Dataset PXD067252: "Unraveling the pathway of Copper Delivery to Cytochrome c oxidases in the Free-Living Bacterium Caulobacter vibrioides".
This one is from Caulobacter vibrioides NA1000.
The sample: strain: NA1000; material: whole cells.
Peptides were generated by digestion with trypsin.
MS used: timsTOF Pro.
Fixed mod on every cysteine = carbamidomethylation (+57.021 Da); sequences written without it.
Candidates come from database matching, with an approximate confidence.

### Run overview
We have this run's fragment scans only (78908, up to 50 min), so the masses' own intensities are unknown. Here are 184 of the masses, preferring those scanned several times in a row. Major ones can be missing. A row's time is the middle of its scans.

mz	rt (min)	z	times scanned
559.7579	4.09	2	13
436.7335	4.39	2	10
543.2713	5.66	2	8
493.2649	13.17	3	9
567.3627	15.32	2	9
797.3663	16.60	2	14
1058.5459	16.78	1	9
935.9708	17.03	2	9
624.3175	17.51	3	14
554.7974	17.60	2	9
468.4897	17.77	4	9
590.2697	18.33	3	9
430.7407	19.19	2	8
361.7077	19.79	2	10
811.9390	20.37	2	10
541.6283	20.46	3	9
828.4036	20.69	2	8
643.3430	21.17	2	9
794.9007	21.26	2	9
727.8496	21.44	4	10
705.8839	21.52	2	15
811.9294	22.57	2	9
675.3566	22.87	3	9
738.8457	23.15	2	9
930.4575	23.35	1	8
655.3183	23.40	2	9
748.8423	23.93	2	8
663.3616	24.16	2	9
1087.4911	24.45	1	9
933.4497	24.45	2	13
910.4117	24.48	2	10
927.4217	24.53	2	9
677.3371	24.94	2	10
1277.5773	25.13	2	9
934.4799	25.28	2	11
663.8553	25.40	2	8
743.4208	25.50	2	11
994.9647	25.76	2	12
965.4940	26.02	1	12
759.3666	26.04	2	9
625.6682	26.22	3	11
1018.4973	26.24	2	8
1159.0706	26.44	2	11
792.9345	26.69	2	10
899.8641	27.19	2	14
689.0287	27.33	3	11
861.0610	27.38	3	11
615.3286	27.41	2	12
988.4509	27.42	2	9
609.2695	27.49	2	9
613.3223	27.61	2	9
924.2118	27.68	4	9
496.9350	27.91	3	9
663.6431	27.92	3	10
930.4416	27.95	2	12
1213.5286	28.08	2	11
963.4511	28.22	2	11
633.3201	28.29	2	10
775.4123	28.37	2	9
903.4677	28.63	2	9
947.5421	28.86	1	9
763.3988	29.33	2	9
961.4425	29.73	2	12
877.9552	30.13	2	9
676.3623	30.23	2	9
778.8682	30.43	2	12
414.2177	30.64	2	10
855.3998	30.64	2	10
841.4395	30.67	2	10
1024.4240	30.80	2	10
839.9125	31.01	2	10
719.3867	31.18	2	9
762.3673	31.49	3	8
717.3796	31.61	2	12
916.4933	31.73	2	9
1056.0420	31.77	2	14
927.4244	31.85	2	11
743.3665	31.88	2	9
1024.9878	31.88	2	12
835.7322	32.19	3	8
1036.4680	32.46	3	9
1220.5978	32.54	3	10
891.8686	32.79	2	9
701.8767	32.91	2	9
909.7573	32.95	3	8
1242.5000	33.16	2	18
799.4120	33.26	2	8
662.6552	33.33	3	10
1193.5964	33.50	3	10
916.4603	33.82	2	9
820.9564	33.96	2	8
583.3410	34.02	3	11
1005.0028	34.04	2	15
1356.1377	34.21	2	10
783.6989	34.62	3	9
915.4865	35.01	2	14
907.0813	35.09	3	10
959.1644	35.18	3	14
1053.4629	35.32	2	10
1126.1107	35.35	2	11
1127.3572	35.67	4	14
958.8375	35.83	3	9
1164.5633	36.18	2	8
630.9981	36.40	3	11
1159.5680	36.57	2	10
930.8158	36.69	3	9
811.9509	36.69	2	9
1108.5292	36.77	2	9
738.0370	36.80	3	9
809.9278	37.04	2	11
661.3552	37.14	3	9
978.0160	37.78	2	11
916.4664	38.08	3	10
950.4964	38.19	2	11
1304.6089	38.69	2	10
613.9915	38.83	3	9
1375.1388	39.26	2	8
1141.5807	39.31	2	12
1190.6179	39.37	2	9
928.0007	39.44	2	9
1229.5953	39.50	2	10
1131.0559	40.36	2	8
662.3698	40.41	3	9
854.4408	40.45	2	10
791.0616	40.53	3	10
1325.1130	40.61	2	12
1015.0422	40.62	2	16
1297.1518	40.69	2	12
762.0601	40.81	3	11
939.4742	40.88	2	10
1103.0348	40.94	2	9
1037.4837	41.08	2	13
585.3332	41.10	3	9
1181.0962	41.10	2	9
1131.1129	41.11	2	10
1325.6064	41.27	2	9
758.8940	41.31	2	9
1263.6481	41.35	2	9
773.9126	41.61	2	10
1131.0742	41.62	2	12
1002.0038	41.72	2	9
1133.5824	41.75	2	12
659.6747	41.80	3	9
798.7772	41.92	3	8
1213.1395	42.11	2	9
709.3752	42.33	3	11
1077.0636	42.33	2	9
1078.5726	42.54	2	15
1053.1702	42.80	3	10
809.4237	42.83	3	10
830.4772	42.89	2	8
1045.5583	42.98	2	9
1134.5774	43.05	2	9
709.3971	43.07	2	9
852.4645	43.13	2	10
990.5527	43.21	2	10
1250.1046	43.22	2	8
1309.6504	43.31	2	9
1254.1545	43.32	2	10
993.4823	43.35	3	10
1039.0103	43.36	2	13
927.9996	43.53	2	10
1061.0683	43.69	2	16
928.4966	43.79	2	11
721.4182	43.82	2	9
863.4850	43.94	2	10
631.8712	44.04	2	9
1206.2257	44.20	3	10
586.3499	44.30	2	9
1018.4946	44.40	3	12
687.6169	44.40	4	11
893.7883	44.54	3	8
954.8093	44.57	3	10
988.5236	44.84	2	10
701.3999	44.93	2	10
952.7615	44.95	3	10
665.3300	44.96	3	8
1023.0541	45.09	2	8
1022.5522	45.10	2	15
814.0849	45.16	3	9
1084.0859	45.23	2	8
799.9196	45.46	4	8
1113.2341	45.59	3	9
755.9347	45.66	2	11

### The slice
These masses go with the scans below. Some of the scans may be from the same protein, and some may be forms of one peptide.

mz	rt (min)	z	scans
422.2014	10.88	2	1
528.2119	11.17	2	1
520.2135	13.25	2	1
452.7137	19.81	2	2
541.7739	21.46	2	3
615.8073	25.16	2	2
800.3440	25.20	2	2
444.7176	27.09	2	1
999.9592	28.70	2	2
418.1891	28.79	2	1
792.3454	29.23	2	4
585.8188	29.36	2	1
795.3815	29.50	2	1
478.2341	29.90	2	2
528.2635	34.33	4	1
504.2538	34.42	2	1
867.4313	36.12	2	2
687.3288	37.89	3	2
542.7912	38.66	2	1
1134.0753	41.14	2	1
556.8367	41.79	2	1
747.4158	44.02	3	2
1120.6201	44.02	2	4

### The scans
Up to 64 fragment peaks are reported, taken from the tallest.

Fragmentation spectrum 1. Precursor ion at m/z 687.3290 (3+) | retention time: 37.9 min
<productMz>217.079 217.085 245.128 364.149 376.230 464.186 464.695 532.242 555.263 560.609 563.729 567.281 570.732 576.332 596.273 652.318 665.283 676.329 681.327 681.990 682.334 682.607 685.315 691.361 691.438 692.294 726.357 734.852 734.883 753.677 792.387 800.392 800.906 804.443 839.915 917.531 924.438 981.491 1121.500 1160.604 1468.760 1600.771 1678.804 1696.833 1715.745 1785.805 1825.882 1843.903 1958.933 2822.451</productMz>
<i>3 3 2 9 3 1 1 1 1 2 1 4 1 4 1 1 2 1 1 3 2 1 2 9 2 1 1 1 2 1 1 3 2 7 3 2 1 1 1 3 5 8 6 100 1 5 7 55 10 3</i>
Candidates, best first: {"TDFPMGNHQDLIDSITQK": "99%"}
Source protein: Zn-dependent hydrolase, glyoxalase II family (CCNA_01241, A0A0H3C7G9)
Explained peaks:
b2 217.079
internal FP 245.128
b3 364.149
y5 576.332
internal PMGNHQ 665.283
parent-H2O³⁺ 681.327
b12²⁺ 685.315
y6 691.361
y13-NH3²⁺ 726.357
y13²⁺ 734.883
y14²⁺ 800.392
y7 804.443
y15-H2O²⁺ 839.915
y8 917.531
y10 1160.604
y13 1468.760
y15-H2O 1678.804
y15 1696.833
b16 1785.805
y16-H2O 1825.882
y16 1843.903
y17 1958.933

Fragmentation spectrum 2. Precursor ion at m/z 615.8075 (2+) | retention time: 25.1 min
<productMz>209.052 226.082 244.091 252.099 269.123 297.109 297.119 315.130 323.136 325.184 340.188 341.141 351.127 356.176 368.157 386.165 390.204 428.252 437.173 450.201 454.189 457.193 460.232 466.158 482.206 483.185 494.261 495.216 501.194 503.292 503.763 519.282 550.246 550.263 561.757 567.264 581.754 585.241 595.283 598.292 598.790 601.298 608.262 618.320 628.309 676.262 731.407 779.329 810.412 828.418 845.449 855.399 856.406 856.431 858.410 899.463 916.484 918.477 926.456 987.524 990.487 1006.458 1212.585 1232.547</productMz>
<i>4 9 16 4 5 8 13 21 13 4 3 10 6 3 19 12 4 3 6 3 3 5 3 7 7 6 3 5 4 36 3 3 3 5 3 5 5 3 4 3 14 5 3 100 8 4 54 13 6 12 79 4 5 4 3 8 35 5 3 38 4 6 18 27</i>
Candidates, best first: {"ENAANLDLNTR": "99%"}
Source protein: Release factor glutamine methyltransferase (prmC, Q9A9T7)
Explained peaks:
b2-H2O 226.082
b2 244.091
b3-H2O 297.119
b3 315.130
b4-H2O 368.157
b4 386.165
y3 390.204
b5-H2O 482.206
b5-NH3 483.185
y9²⁺ 494.261
y4 503.292
b6-H2O 595.283
y5-NH3 601.298
y5 618.320
y6 731.407
y7-NH3 828.418
y7 845.449
y8-NH3 899.463
y8 916.484
y9 987.524

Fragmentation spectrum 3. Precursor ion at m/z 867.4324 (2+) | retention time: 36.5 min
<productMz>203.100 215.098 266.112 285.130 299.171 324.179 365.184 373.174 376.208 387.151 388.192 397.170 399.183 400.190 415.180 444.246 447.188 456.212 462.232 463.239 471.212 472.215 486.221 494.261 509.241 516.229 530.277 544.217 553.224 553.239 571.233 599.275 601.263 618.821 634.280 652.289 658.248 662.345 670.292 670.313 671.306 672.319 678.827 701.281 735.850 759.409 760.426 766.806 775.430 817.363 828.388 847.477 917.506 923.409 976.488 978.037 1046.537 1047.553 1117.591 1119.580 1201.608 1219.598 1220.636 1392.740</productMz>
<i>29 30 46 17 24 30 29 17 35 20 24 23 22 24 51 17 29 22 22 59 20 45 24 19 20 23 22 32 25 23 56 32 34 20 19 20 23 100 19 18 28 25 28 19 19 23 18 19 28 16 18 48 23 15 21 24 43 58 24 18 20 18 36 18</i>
Candidates, best first: {"VDEATTAEAALSLSEAR": "99%"}
Source protein: histidine kinase (CCNA_00623, A0A0H3C466)
Explained peaks:
internal TAEA 373.174
b4-H2O 397.170
b4 415.180
y4 462.232
b5 516.229
b6-H2O 599.275
y6 662.345
b7-H2O 670.313
y7 775.430
b8 817.363
y9 917.506
y10 1046.537
y11 1117.591
y12-NH3 1201.608

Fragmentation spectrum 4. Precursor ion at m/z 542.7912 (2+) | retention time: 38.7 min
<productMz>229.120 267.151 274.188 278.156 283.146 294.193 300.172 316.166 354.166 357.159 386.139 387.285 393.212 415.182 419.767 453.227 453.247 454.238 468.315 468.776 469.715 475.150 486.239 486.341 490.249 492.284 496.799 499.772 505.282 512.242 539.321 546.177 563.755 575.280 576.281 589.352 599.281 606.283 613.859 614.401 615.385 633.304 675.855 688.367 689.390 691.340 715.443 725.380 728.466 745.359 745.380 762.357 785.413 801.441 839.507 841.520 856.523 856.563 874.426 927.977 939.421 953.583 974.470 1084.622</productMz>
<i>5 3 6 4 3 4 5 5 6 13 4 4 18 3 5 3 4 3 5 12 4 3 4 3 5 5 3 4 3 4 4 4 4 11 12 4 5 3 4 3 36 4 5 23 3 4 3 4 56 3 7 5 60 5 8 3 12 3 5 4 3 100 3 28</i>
Candidates, best first: {"LWPLGEDVR": "98%"}
Source protein: Zn-dependent hydrolase, glyoxalase II family (CCNA_01241, A0A0H3C7G9)
Explained peaks:
y2 274.188
b2 300.172
y7²⁺ 393.212
internal LGED 415.182
y5 575.280
y6 688.367
y7 785.413

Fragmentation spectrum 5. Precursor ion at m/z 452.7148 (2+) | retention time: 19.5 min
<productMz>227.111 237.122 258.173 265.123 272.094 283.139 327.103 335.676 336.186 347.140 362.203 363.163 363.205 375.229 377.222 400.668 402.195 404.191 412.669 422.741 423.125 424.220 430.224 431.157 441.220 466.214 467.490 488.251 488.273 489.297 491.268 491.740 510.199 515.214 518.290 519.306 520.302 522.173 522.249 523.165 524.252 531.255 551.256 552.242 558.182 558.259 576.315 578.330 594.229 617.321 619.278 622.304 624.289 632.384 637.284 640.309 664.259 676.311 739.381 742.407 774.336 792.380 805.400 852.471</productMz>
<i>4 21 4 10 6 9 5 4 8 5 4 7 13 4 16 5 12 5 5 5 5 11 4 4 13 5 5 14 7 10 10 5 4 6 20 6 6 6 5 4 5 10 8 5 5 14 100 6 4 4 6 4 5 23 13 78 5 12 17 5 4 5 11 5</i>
Candidates, best first: {"TYAQM[+15.9949]FK": "95%"}
Source protein: enoyl-CoA hydratase (CCNA_00006, A0A0H3C490)
Explained peaks:
a2 237.122
b2 265.123
internal AQM[+15.9949] 347.140
y6²⁺ 402.195
y3 441.220
internal YAQM[+15.9949] 510.199
y4-NH3 552.242
y5-CH4SO 576.315
b5-NH3 594.229
y5 640.309
y6-CH4SO 739.381

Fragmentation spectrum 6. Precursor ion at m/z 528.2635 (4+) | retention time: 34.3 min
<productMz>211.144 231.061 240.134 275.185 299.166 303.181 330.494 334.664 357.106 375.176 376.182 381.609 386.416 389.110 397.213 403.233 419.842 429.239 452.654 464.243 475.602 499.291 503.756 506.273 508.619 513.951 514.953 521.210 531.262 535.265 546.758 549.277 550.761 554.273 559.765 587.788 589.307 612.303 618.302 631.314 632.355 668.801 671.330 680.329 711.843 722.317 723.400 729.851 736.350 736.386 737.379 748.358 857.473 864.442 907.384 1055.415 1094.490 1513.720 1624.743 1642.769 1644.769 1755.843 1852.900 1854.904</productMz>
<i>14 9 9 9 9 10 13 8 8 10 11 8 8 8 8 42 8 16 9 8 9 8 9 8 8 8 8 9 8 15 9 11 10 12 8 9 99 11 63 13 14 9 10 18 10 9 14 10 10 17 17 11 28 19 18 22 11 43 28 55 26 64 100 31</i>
Candidates, best first: {"TGVPIEGPHKDDQFWIDR": "99%"}
Source protein: Zn-dependent hydrolase, glyoxalase II family (CCNA_01241, A0A0H3C7G9)
Explained peaks:
internal PI 211.144
internal DD 231.061
b3-H2O 240.134
y3 403.233
y4 589.307
y15³⁺ 618.302
y10-H2O²⁺ 671.330
y10²⁺ 680.329
y5 736.386
y12-H2O²⁺ 748.358
y6 864.442
y8 1094.490
y12 1513.720
y13-H2O 1624.743
y13 1642.769
y14 1755.843
y15 1852.900

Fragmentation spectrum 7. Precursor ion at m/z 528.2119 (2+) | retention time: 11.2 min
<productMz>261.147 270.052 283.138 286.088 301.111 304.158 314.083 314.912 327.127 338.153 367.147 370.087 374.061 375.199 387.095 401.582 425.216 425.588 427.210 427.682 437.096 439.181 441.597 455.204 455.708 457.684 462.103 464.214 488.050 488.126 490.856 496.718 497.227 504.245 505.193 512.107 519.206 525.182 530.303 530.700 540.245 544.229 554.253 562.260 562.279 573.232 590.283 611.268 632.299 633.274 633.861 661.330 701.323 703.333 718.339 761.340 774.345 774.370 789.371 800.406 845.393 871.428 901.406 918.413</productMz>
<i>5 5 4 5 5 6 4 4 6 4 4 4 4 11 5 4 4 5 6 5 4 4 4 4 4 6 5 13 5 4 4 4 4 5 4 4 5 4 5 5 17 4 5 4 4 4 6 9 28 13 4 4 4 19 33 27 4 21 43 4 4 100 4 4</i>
Candidates, best first: {"M[+15.9949]M[+15.9949]GAEEAER": "90%"}
Source protein: enoyl-CoA hydratase (CCNA_00006, A0A0H3C490)
Explained peaks:
y2 304.158
y3 375.199
y4 504.245
parent-H2O²⁺ 519.206
y5 633.274
y7 761.340

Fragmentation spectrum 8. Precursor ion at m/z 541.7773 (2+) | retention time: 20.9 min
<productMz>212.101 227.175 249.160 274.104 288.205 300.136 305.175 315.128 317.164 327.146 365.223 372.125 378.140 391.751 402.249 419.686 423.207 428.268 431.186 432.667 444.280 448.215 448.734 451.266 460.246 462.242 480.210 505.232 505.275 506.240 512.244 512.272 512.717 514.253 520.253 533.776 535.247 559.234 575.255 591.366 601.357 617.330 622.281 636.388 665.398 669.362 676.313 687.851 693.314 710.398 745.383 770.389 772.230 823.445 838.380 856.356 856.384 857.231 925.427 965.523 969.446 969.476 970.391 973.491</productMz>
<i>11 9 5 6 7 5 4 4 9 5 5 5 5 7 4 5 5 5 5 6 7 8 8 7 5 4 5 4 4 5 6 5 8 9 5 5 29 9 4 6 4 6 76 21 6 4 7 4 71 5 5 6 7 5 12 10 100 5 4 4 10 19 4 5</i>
Candidates, best first: {"ILYASSSADR": "99%"}
Source protein: histidine kinase (CCNA_00623, A0A0H3C466)
Explained peaks:
b2 227.175
internal SAD 274.104
y8-H2O²⁺ 419.686
y4-NH3 431.186
y4 448.215
y5 535.247
b6-H2O 617.330
y6 622.281
y7 693.314
y8-H2O 838.380
y8 856.384
y9 969.476

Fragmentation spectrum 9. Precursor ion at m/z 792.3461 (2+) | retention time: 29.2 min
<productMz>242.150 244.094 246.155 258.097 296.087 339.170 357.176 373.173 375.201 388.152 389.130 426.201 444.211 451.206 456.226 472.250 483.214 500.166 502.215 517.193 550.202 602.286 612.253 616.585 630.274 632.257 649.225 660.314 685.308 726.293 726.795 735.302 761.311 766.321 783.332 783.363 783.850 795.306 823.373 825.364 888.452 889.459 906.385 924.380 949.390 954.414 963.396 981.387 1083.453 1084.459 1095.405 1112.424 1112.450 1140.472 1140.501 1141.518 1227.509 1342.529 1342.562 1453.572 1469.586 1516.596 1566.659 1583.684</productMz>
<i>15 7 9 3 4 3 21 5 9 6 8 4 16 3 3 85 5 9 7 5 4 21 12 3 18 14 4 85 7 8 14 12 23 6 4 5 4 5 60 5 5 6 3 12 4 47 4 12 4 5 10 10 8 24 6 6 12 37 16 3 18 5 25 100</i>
Candidates, best first: {"IQDSGEMYGMPEAR": "99%"}
Source protein: Zn-dependent hydrolase, glyoxalase II family (CCNA_01241, A0A0H3C7G9)
Explained peaks:
b2 242.150
internal QD 244.094
y2 246.155
b3-H2O 339.170
b3 357.176
y3 375.201
internal DSGE 389.130
b4-H2O 426.201
b4 444.211
y4 472.250
b5-H2O 483.214
b6-H2O 612.253
b6 630.274
y6 660.314
y13-H2O²⁺ 726.795
b7 761.311
parent-H2O²⁺ 783.332
y7 823.373
b8 924.380
y8 954.414
b9-H2O 963.396
b9 981.387
y9 1083.453
y9 13C 1084.459
b10-NH3 1095.405
b10 1112.450
y10 1140.472
y11 1227.509
y12 1342.529
y13-NH3 1453.572
parent 1583.684

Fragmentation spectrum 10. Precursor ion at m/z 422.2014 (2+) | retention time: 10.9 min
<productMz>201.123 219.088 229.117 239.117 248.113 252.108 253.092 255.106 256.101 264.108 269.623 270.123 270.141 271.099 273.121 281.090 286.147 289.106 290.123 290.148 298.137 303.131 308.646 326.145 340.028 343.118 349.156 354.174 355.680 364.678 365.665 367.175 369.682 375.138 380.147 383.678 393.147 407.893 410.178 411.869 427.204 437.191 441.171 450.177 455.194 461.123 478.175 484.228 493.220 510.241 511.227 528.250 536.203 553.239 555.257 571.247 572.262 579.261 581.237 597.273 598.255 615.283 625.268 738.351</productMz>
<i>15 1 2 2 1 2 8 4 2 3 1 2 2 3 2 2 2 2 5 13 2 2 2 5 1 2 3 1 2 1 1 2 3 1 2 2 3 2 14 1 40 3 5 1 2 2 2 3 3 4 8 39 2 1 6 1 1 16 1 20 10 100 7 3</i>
Candidates, best first: {"DLSTHDR": "99%"}
Source protein: Release factor glutamine methyltransferase (prmC, Q9A9T7)
Explained peaks:
a2 201.123
b2 229.117
internal HD 253.092
y2-NH3 273.121
y2 290.148
b3-H2O 298.137
internal STH 326.145
y6-H2O²⁺ 355.680
y3-NH3 410.178
y3 427.204
internal STHD 441.171
y4-H2O 510.241
y4-NH3 511.227
y4 528.250
y5-H2O 597.273
y5-NH3 598.255
y5 615.283

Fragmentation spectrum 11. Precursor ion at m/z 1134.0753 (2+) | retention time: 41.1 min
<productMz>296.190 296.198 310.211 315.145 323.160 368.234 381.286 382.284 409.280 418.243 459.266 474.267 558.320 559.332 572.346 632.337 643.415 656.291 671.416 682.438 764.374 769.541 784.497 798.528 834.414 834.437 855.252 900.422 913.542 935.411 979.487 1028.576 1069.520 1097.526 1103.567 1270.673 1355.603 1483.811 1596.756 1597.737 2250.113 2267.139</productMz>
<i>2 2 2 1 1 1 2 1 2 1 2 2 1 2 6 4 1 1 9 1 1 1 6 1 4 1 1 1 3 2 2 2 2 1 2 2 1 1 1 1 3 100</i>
Candidates, best first: unassigned
Several fragments fit a peptide of similar m/z: LPVVYVIENNQYAMGTAVER [z=2] - b3 310.211, b4 409.280, y4 474.267, b5 572.346, y6 632.337, b6 671.416, b7 784.497, y8 834.414, b8 913.542

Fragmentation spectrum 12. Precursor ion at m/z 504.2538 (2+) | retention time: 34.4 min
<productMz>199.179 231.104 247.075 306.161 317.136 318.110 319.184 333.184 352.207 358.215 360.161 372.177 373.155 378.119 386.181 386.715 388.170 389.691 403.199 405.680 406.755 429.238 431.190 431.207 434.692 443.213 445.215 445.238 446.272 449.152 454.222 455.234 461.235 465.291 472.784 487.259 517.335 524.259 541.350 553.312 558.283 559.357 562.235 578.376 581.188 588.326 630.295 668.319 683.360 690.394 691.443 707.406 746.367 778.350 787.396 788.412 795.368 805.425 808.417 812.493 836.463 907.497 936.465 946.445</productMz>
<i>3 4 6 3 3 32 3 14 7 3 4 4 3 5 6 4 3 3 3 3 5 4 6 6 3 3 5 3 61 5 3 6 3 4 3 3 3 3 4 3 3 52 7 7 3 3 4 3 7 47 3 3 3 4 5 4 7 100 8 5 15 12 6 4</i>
Candidates, best first: {"AMDMILTGR": "99%"}
Source protein: enoyl-CoA hydratase (CCNA_00006, A0A0H3C490)
Explained peaks:
internal MD 247.075
b3 318.110
y3 333.184
internal MIL 358.215
internal DMI 360.161
y4 446.272
b4 449.152
y5-H2O 541.350
y5 559.357
b5 562.235
y6 690.394
y7 805.425
y8 936.465

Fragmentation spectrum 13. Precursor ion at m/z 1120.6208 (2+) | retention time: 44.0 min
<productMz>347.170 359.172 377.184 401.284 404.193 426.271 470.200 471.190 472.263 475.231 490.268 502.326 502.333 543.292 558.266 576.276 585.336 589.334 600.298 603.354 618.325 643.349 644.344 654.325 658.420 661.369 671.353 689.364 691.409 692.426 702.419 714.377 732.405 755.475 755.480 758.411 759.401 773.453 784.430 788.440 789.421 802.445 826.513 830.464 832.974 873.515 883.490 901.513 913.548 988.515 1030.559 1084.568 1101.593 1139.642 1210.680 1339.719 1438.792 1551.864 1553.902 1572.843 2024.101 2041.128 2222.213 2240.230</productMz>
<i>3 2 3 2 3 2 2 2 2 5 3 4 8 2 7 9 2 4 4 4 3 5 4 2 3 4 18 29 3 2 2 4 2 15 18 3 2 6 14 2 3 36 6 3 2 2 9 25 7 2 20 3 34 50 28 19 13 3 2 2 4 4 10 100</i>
Candidates, best first: {"AQFQTLIVEAPESAPGVTLIR": "99%"}
Source protein: enoyl-CoA hydratase (CCNA_00006, A0A0H3C490)
Explained peaks:
b3 347.170
internal FQT-H2O 359.172
internal FQT 377.184
y3 401.284
internal QFQ 404.193
b4 475.231
internal FQTL 490.268
y4 502.333
b5-H2O 558.266
b5 576.276
y6 658.420
y13-H2O²⁺ 661.369
b6-H2O 671.353
b6 689.364
y7 755.475
b7-H2O 784.430
b7 802.445
y8 826.513
y16²⁺ 832.974
a8 873.515
y17²⁺ 883.490
b8 901.513
y9 913.548
b9 1030.559
b10-NH3 1084.568
b10 1101.593
y11 1139.642
y12 1210.680
y13 1339.719
y14 1438.792
y15 1551.864
y19-NH3 2024.101
y19 2041.128
parent 2240.230

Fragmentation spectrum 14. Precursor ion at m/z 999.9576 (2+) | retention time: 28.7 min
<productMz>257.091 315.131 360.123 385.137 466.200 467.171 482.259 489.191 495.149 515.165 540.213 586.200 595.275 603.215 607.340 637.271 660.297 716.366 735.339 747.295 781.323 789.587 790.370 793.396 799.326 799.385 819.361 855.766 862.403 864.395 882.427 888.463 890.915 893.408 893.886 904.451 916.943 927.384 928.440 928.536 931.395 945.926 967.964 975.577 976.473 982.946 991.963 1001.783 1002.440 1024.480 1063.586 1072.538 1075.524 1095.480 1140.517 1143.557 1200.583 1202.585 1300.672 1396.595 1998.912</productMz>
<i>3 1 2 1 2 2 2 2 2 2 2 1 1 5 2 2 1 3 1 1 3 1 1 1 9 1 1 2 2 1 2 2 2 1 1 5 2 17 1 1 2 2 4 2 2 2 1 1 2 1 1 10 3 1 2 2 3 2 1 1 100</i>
Candidates, best first: {"M[+15.9949]AGPDDPVGAPAPSDVTETR": "90%"}
Source protein: Uncharacterized protein (CCNA_00877, A0A0H3C4U2)
Explained peaks:
internal GPDD 385.137
b6 603.215
b8-H2O 781.323
y7-NH3 790.370
b8 799.326
y17²⁺ 862.403
y18²⁺ 890.915
y8 904.451
b10 927.384
y10 1072.538
b12 1095.480
y11 1143.557
y12 1200.583
parent 1998.912

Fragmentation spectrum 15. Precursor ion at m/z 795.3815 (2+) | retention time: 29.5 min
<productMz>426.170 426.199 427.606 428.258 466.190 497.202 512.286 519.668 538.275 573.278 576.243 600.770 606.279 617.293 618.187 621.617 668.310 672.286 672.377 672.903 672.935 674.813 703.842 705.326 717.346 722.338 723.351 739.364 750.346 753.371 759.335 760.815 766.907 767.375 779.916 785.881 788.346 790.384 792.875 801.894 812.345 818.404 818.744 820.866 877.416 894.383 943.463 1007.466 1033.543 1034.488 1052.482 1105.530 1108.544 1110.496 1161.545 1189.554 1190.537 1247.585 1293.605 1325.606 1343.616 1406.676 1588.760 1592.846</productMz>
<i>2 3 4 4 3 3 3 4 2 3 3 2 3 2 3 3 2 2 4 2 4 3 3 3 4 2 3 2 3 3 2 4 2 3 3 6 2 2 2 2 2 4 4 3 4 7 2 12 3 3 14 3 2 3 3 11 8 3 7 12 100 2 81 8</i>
Candidates, best first: {"FVPGHGPMSTFGAER": "90%"}
Source protein: Zn-dependent hydrolase, glyoxalase II family (CCNA_01241, A0A0H3C7G9)
Explained peaks:
b5 538.275
y7-NH3 750.346
y7 767.375
y10-H2O 1034.488
y10 1052.482
y11 1189.554
y13-H2O 1325.606
y13 1343.616

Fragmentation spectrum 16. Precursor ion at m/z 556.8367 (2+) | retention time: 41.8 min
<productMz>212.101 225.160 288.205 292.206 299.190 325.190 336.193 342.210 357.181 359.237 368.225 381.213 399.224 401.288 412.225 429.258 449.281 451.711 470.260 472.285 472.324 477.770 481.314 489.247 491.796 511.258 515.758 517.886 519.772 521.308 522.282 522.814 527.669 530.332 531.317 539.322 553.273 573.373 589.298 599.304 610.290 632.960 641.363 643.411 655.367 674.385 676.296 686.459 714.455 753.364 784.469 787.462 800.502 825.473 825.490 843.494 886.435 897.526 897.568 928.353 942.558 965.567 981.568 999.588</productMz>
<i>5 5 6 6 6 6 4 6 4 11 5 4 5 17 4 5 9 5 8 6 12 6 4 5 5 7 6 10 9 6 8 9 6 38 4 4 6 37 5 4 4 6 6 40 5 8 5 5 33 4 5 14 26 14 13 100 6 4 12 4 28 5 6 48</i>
Candidates, best first: {"LGVEALELIR": "99%"}
Source protein: histidine kinase (CCNA_00623, A0A0H3C466)
Explained peaks:
y2 288.205
b4-H2O 381.213
b4 399.224
y3 401.288
b5 470.260
y4 530.332
y5 643.411
y6 714.455
b8 825.473
y7-H2O 825.490
y7 843.494
y8 942.558
y9-H2O 981.568
y9 999.588

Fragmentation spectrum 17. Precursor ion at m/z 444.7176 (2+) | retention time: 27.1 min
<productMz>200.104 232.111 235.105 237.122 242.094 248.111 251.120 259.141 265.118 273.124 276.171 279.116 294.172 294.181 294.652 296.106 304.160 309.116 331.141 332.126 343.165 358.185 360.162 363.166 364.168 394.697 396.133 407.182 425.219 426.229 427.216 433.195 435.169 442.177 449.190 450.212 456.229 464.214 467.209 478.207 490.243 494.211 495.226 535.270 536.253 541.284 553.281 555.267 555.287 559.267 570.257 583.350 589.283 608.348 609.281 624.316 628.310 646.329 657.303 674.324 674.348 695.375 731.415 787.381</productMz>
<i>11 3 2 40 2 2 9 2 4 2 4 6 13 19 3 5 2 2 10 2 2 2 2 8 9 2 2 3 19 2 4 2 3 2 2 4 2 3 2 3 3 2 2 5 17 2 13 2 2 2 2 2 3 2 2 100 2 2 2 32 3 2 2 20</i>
Against scan 5, the neutral mass is about 15.99 Da lighter. Recurring here: that scan's b2. Shifted by that mass: scan 5's y3 to 425.219, y5 to 624.316.
Candidates, best first: {"TYAQMFK": "99%"}
Source protein: enoyl-CoA hydratase (CCNA_00006, A0A0H3C490)
Explained peaks:
internal AQ 200.104
internal YA 235.105
a2 237.122
internal MF-CO 251.120
b2 265.118
y2-H2O 276.171
internal MF 279.116
y2 294.181
internal AQM 331.141
internal YAQ 363.166
y3 425.219
b4 464.214
y4-H2O 535.270
y4-NH3 536.253
y4 553.281
y5 624.316
y6 787.381

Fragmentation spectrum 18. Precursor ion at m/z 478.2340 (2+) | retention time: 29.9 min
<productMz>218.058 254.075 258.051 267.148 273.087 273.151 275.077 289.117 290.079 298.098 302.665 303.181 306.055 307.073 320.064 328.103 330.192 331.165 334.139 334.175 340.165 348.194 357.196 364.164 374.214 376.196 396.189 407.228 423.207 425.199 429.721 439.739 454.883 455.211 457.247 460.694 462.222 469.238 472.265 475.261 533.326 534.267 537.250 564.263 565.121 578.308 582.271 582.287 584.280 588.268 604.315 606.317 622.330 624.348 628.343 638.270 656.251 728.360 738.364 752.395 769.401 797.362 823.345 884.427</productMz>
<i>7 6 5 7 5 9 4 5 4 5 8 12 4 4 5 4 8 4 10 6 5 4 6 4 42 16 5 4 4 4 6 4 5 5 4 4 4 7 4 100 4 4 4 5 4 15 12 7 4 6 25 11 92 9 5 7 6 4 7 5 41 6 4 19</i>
Candidates, best first: {"ADFFTAGAR": "99%"}
Source protein: enoyl-CoA hydratase (CCNA_00006, A0A0H3C490)
Explained peaks:
y6-H2O²⁺ 302.665
y3 303.181
b3 334.139
y4 374.214
y7-H2O²⁺ 376.196
internal FFT 396.189
y5-H2O 457.247
y5 475.261
y6-H2O 604.315
y6 622.330
y7 769.401
y8 884.427

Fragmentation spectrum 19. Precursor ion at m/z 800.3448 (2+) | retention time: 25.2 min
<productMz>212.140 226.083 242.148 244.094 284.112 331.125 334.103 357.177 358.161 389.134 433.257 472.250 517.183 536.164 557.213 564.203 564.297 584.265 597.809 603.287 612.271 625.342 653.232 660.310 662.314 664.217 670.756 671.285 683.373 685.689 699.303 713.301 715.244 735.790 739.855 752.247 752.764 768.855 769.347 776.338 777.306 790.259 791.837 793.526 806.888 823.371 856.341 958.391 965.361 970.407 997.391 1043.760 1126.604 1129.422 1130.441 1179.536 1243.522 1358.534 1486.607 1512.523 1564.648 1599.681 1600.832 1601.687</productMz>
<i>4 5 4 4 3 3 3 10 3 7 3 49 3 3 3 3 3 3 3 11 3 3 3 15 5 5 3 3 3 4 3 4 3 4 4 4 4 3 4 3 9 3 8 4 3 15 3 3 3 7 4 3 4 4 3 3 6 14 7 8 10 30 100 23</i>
Compared with scan 9, this peptide measures about 16.00 Da heavier. Recurring here: that scan's b2, b3, y4, y6 and y7. Moved by the same mass: that scan's b7 to 777.306, b9 to 997.391, y8 to 970.407, y11 to 1243.522, y12 to 1358.534.
Candidates, best first: {"IQDSGEM[+15.9949]YGMPEAR": "99%"}
Source protein: Zn-dependent hydrolase, glyoxalase II family (CCNA_01241, A0A0H3C7G9)
Explained peaks:
b2 242.148
internal QDS 331.125
b3 357.177
y4 472.250
y5 603.287
b6-H2O 612.271
y6 660.310
y12-H2O²⁺ 670.756
b7 777.306
parent-NH3²⁺ 791.837
y7 823.371
y8 970.407
b9 997.391
y11 1243.522
y12 1358.534
y13 1486.607
parent 1599.681

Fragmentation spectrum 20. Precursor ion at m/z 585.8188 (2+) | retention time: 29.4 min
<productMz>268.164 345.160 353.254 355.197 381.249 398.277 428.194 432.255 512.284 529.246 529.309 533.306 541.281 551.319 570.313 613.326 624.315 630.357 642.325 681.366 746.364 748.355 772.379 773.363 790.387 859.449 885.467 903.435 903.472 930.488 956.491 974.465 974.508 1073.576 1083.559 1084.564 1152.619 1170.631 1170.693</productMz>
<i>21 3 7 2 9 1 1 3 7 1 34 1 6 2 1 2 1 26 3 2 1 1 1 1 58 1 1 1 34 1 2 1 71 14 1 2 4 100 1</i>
Candidates, best first: no confident match

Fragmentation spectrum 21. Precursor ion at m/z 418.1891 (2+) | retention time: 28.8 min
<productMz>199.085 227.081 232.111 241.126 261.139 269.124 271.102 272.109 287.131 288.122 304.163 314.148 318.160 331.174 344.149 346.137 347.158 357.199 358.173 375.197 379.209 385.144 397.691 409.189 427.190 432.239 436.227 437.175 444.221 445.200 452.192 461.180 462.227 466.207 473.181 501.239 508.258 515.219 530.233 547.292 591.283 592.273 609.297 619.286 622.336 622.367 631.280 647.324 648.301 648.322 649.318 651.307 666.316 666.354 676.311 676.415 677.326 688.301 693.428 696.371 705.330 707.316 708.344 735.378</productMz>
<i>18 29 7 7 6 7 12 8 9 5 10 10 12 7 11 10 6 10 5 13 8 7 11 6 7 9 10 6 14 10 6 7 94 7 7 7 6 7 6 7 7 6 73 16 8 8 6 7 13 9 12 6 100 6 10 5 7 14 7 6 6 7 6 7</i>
Candidates, best first: unidentified

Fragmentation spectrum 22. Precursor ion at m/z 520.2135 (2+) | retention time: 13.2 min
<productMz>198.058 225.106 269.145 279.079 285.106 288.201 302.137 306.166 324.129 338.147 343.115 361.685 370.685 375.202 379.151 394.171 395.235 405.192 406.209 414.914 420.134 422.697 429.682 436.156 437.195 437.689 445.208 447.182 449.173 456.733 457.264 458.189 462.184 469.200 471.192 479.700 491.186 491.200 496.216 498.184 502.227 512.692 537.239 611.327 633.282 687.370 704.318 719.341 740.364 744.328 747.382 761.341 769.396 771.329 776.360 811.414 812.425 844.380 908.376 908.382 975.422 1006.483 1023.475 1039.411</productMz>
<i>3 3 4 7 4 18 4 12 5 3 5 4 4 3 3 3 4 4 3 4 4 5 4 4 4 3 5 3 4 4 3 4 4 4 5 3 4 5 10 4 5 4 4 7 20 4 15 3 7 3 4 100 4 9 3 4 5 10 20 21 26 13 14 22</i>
Against scan 7, this peptide measures about 16.00 Da lighter. Recurring here: scan 7's y3, y5 and y7.
Candidates, best first: {"MM[+15.9949]GAEEAER": "95%", "M[+15.9949]MGAEEAER": "5%"}
Too few site-determining ions to place the modification firmly.
Source protein: enoyl-CoA hydratase (CCNA_00006, A0A0H3C490)
Explained peaks (first sequence):
b2 279.079
y3 375.202
y5 633.282
y6 704.318
y7 761.341
y8-CH4SO 844.380
y8 908.376
parent 1039.411

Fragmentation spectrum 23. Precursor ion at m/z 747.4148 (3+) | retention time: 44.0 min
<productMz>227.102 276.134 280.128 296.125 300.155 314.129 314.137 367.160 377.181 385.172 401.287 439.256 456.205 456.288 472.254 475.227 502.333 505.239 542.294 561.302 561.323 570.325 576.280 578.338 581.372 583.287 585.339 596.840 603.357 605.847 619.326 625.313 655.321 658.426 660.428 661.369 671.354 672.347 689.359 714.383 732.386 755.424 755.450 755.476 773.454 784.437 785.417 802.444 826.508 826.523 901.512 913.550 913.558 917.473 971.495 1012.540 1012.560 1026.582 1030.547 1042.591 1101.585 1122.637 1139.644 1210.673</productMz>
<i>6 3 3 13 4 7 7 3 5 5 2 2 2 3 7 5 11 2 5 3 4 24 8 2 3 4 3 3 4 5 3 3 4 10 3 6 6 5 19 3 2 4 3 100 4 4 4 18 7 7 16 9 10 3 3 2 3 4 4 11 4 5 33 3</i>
Same neutral mass as scan 13, in a different charge state and at about the same time. Recurring here: scan 13's y3, y4, y6, y7, y8, y9, y11 and y12.
Candidates, best first: {"AQFQTLIVEAPESAPGVTLIR": "99%"}
Source protein: enoyl-CoA hydratase (CCNA_00006, A0A0H3C490)
Explained peaks:
internal PE 227.102
internal QF 276.134
internal PES-H2O 296.125
internal VEA 300.155
internal PES 314.137
internal FQT 377.181
internal APES 385.172
y3 401.287
b4 475.227
y4 502.333
internal QFQT 505.239
y11-H2O²⁺ 561.323
y11²⁺ 570.325
b5 576.280
y12-H2O²⁺ 596.840
y12²⁺ 605.847
y6 658.426
y13-H2O²⁺ 661.369
b6-H2O 671.354
b6-NH3 672.347
b6 689.359
y7 755.476
b7-H2O 784.437
b7-NH3 785.417
b7 802.444
y8 826.508
b8 901.512
y9 913.550
b9-H2O 1012.540
y19-NH3²⁺ 1012.560
b9 1030.547
y10 1042.591
b10 1101.585
y11-NH3 1122.637
y11 1139.644
y12 1210.673

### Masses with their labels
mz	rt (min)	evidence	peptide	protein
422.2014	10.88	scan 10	DLSTHDR	prmC
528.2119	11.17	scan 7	M[+15.9949]M[+15.9949]GAEEAER	enoyl-CoA hydratase (A0A0H3C490)
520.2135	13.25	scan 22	MM[+15.9949]GAEEAER (site uncertain)	enoyl-CoA hydratase (A0A0H3C490)
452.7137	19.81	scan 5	TYAQM[+15.9949]FK	enoyl-CoA hydratase (A0A0H3C490)
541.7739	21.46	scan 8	ILYASSSADR	histidine kinase (A0A0H3C466)
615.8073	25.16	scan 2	ENAANLDLNTR	prmC
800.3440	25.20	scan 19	IQDSGEM[+15.9949]YGMPEAR	Zn-dependent hydrolase, glyoxalase II family (A0A0H3C7G9)
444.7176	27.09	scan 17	TYAQMFK	enoyl-CoA hydratase (A0A0H3C490)
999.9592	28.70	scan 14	M[+15.9949]AGPDDPVGAPAPSDVTETR	Uncharacterized protein (A0A0H3C4U2)
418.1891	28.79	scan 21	no label	-
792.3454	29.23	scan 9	IQDSGEMYGMPEAR	Zn-dependent hydrolase, glyoxalase II family (A0A0H3C7G9)
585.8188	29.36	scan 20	no label	-
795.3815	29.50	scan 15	FVPGHGPMSTFGAER	Zn-dependent hydrolase, glyoxalase II family (A0A0H3C7G9)
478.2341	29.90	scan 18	ADFFTAGAR	enoyl-CoA hydratase (A0A0H3C490)
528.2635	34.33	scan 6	TGVPIEGPHKDDQFWIDR	Zn-dependent hydrolase, glyoxalase II family (A0A0H3C7G9)
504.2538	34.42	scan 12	AMDMILTGR	enoyl-CoA hydratase (A0A0H3C490)
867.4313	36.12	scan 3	VDEATTAEAALSLSEAR	histidine kinase (A0A0H3C466)
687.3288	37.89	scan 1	TDFPMGNHQDLIDSITQK	Zn-dependent hydrolase, glyoxalase II family (A0A0H3C7G9)
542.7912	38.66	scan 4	LWPLGEDVR	Zn-dependent hydrolase, glyoxalase II family (A0A0H3C7G9)
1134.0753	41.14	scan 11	no label	-
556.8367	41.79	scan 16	LGVEALELIR	histidine kinase (A0A0H3C466)
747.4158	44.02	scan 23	AQFQTLIVEAPESAPGVTLIR	enoyl-CoA hydratase (A0A0H3C490)
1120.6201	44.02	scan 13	AQFQTLIVEAPESAPGVTLIR	enoyl-CoA hydratase (A0A0H3C490)

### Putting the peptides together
- Scans 1, 4, 6, 9, 15 and 19: 5 peptides of Zn-dependent hydrolase, glyoxalase II family (CCNA_01241, A0A0H3C7G9). These scans cover residues 78-109 and 167-208 of its 238 residues.
- Scans 2 and 10: 2 peptides of Release factor glutamine methyltransferase (prmC, Q9A9T7). These scans cover residues 156-166 and 270-276 of its 289 residues.
- Scans 3, 8 and 16: 3 peptides of histidine kinase (CCNA_00623, A0A0H3C466). These scans cover residues 27-36, 255-264 and 636-652 of its 735 residues.
- Scans 5, 7, 12, 13, 17, 18, 22 and 23: 5 peptides of enoyl-CoA hydratase (CCNA_00006, A0A0H3C490). These scans cover residues 2-22, 78-93 and 160-177 of its 262 residues.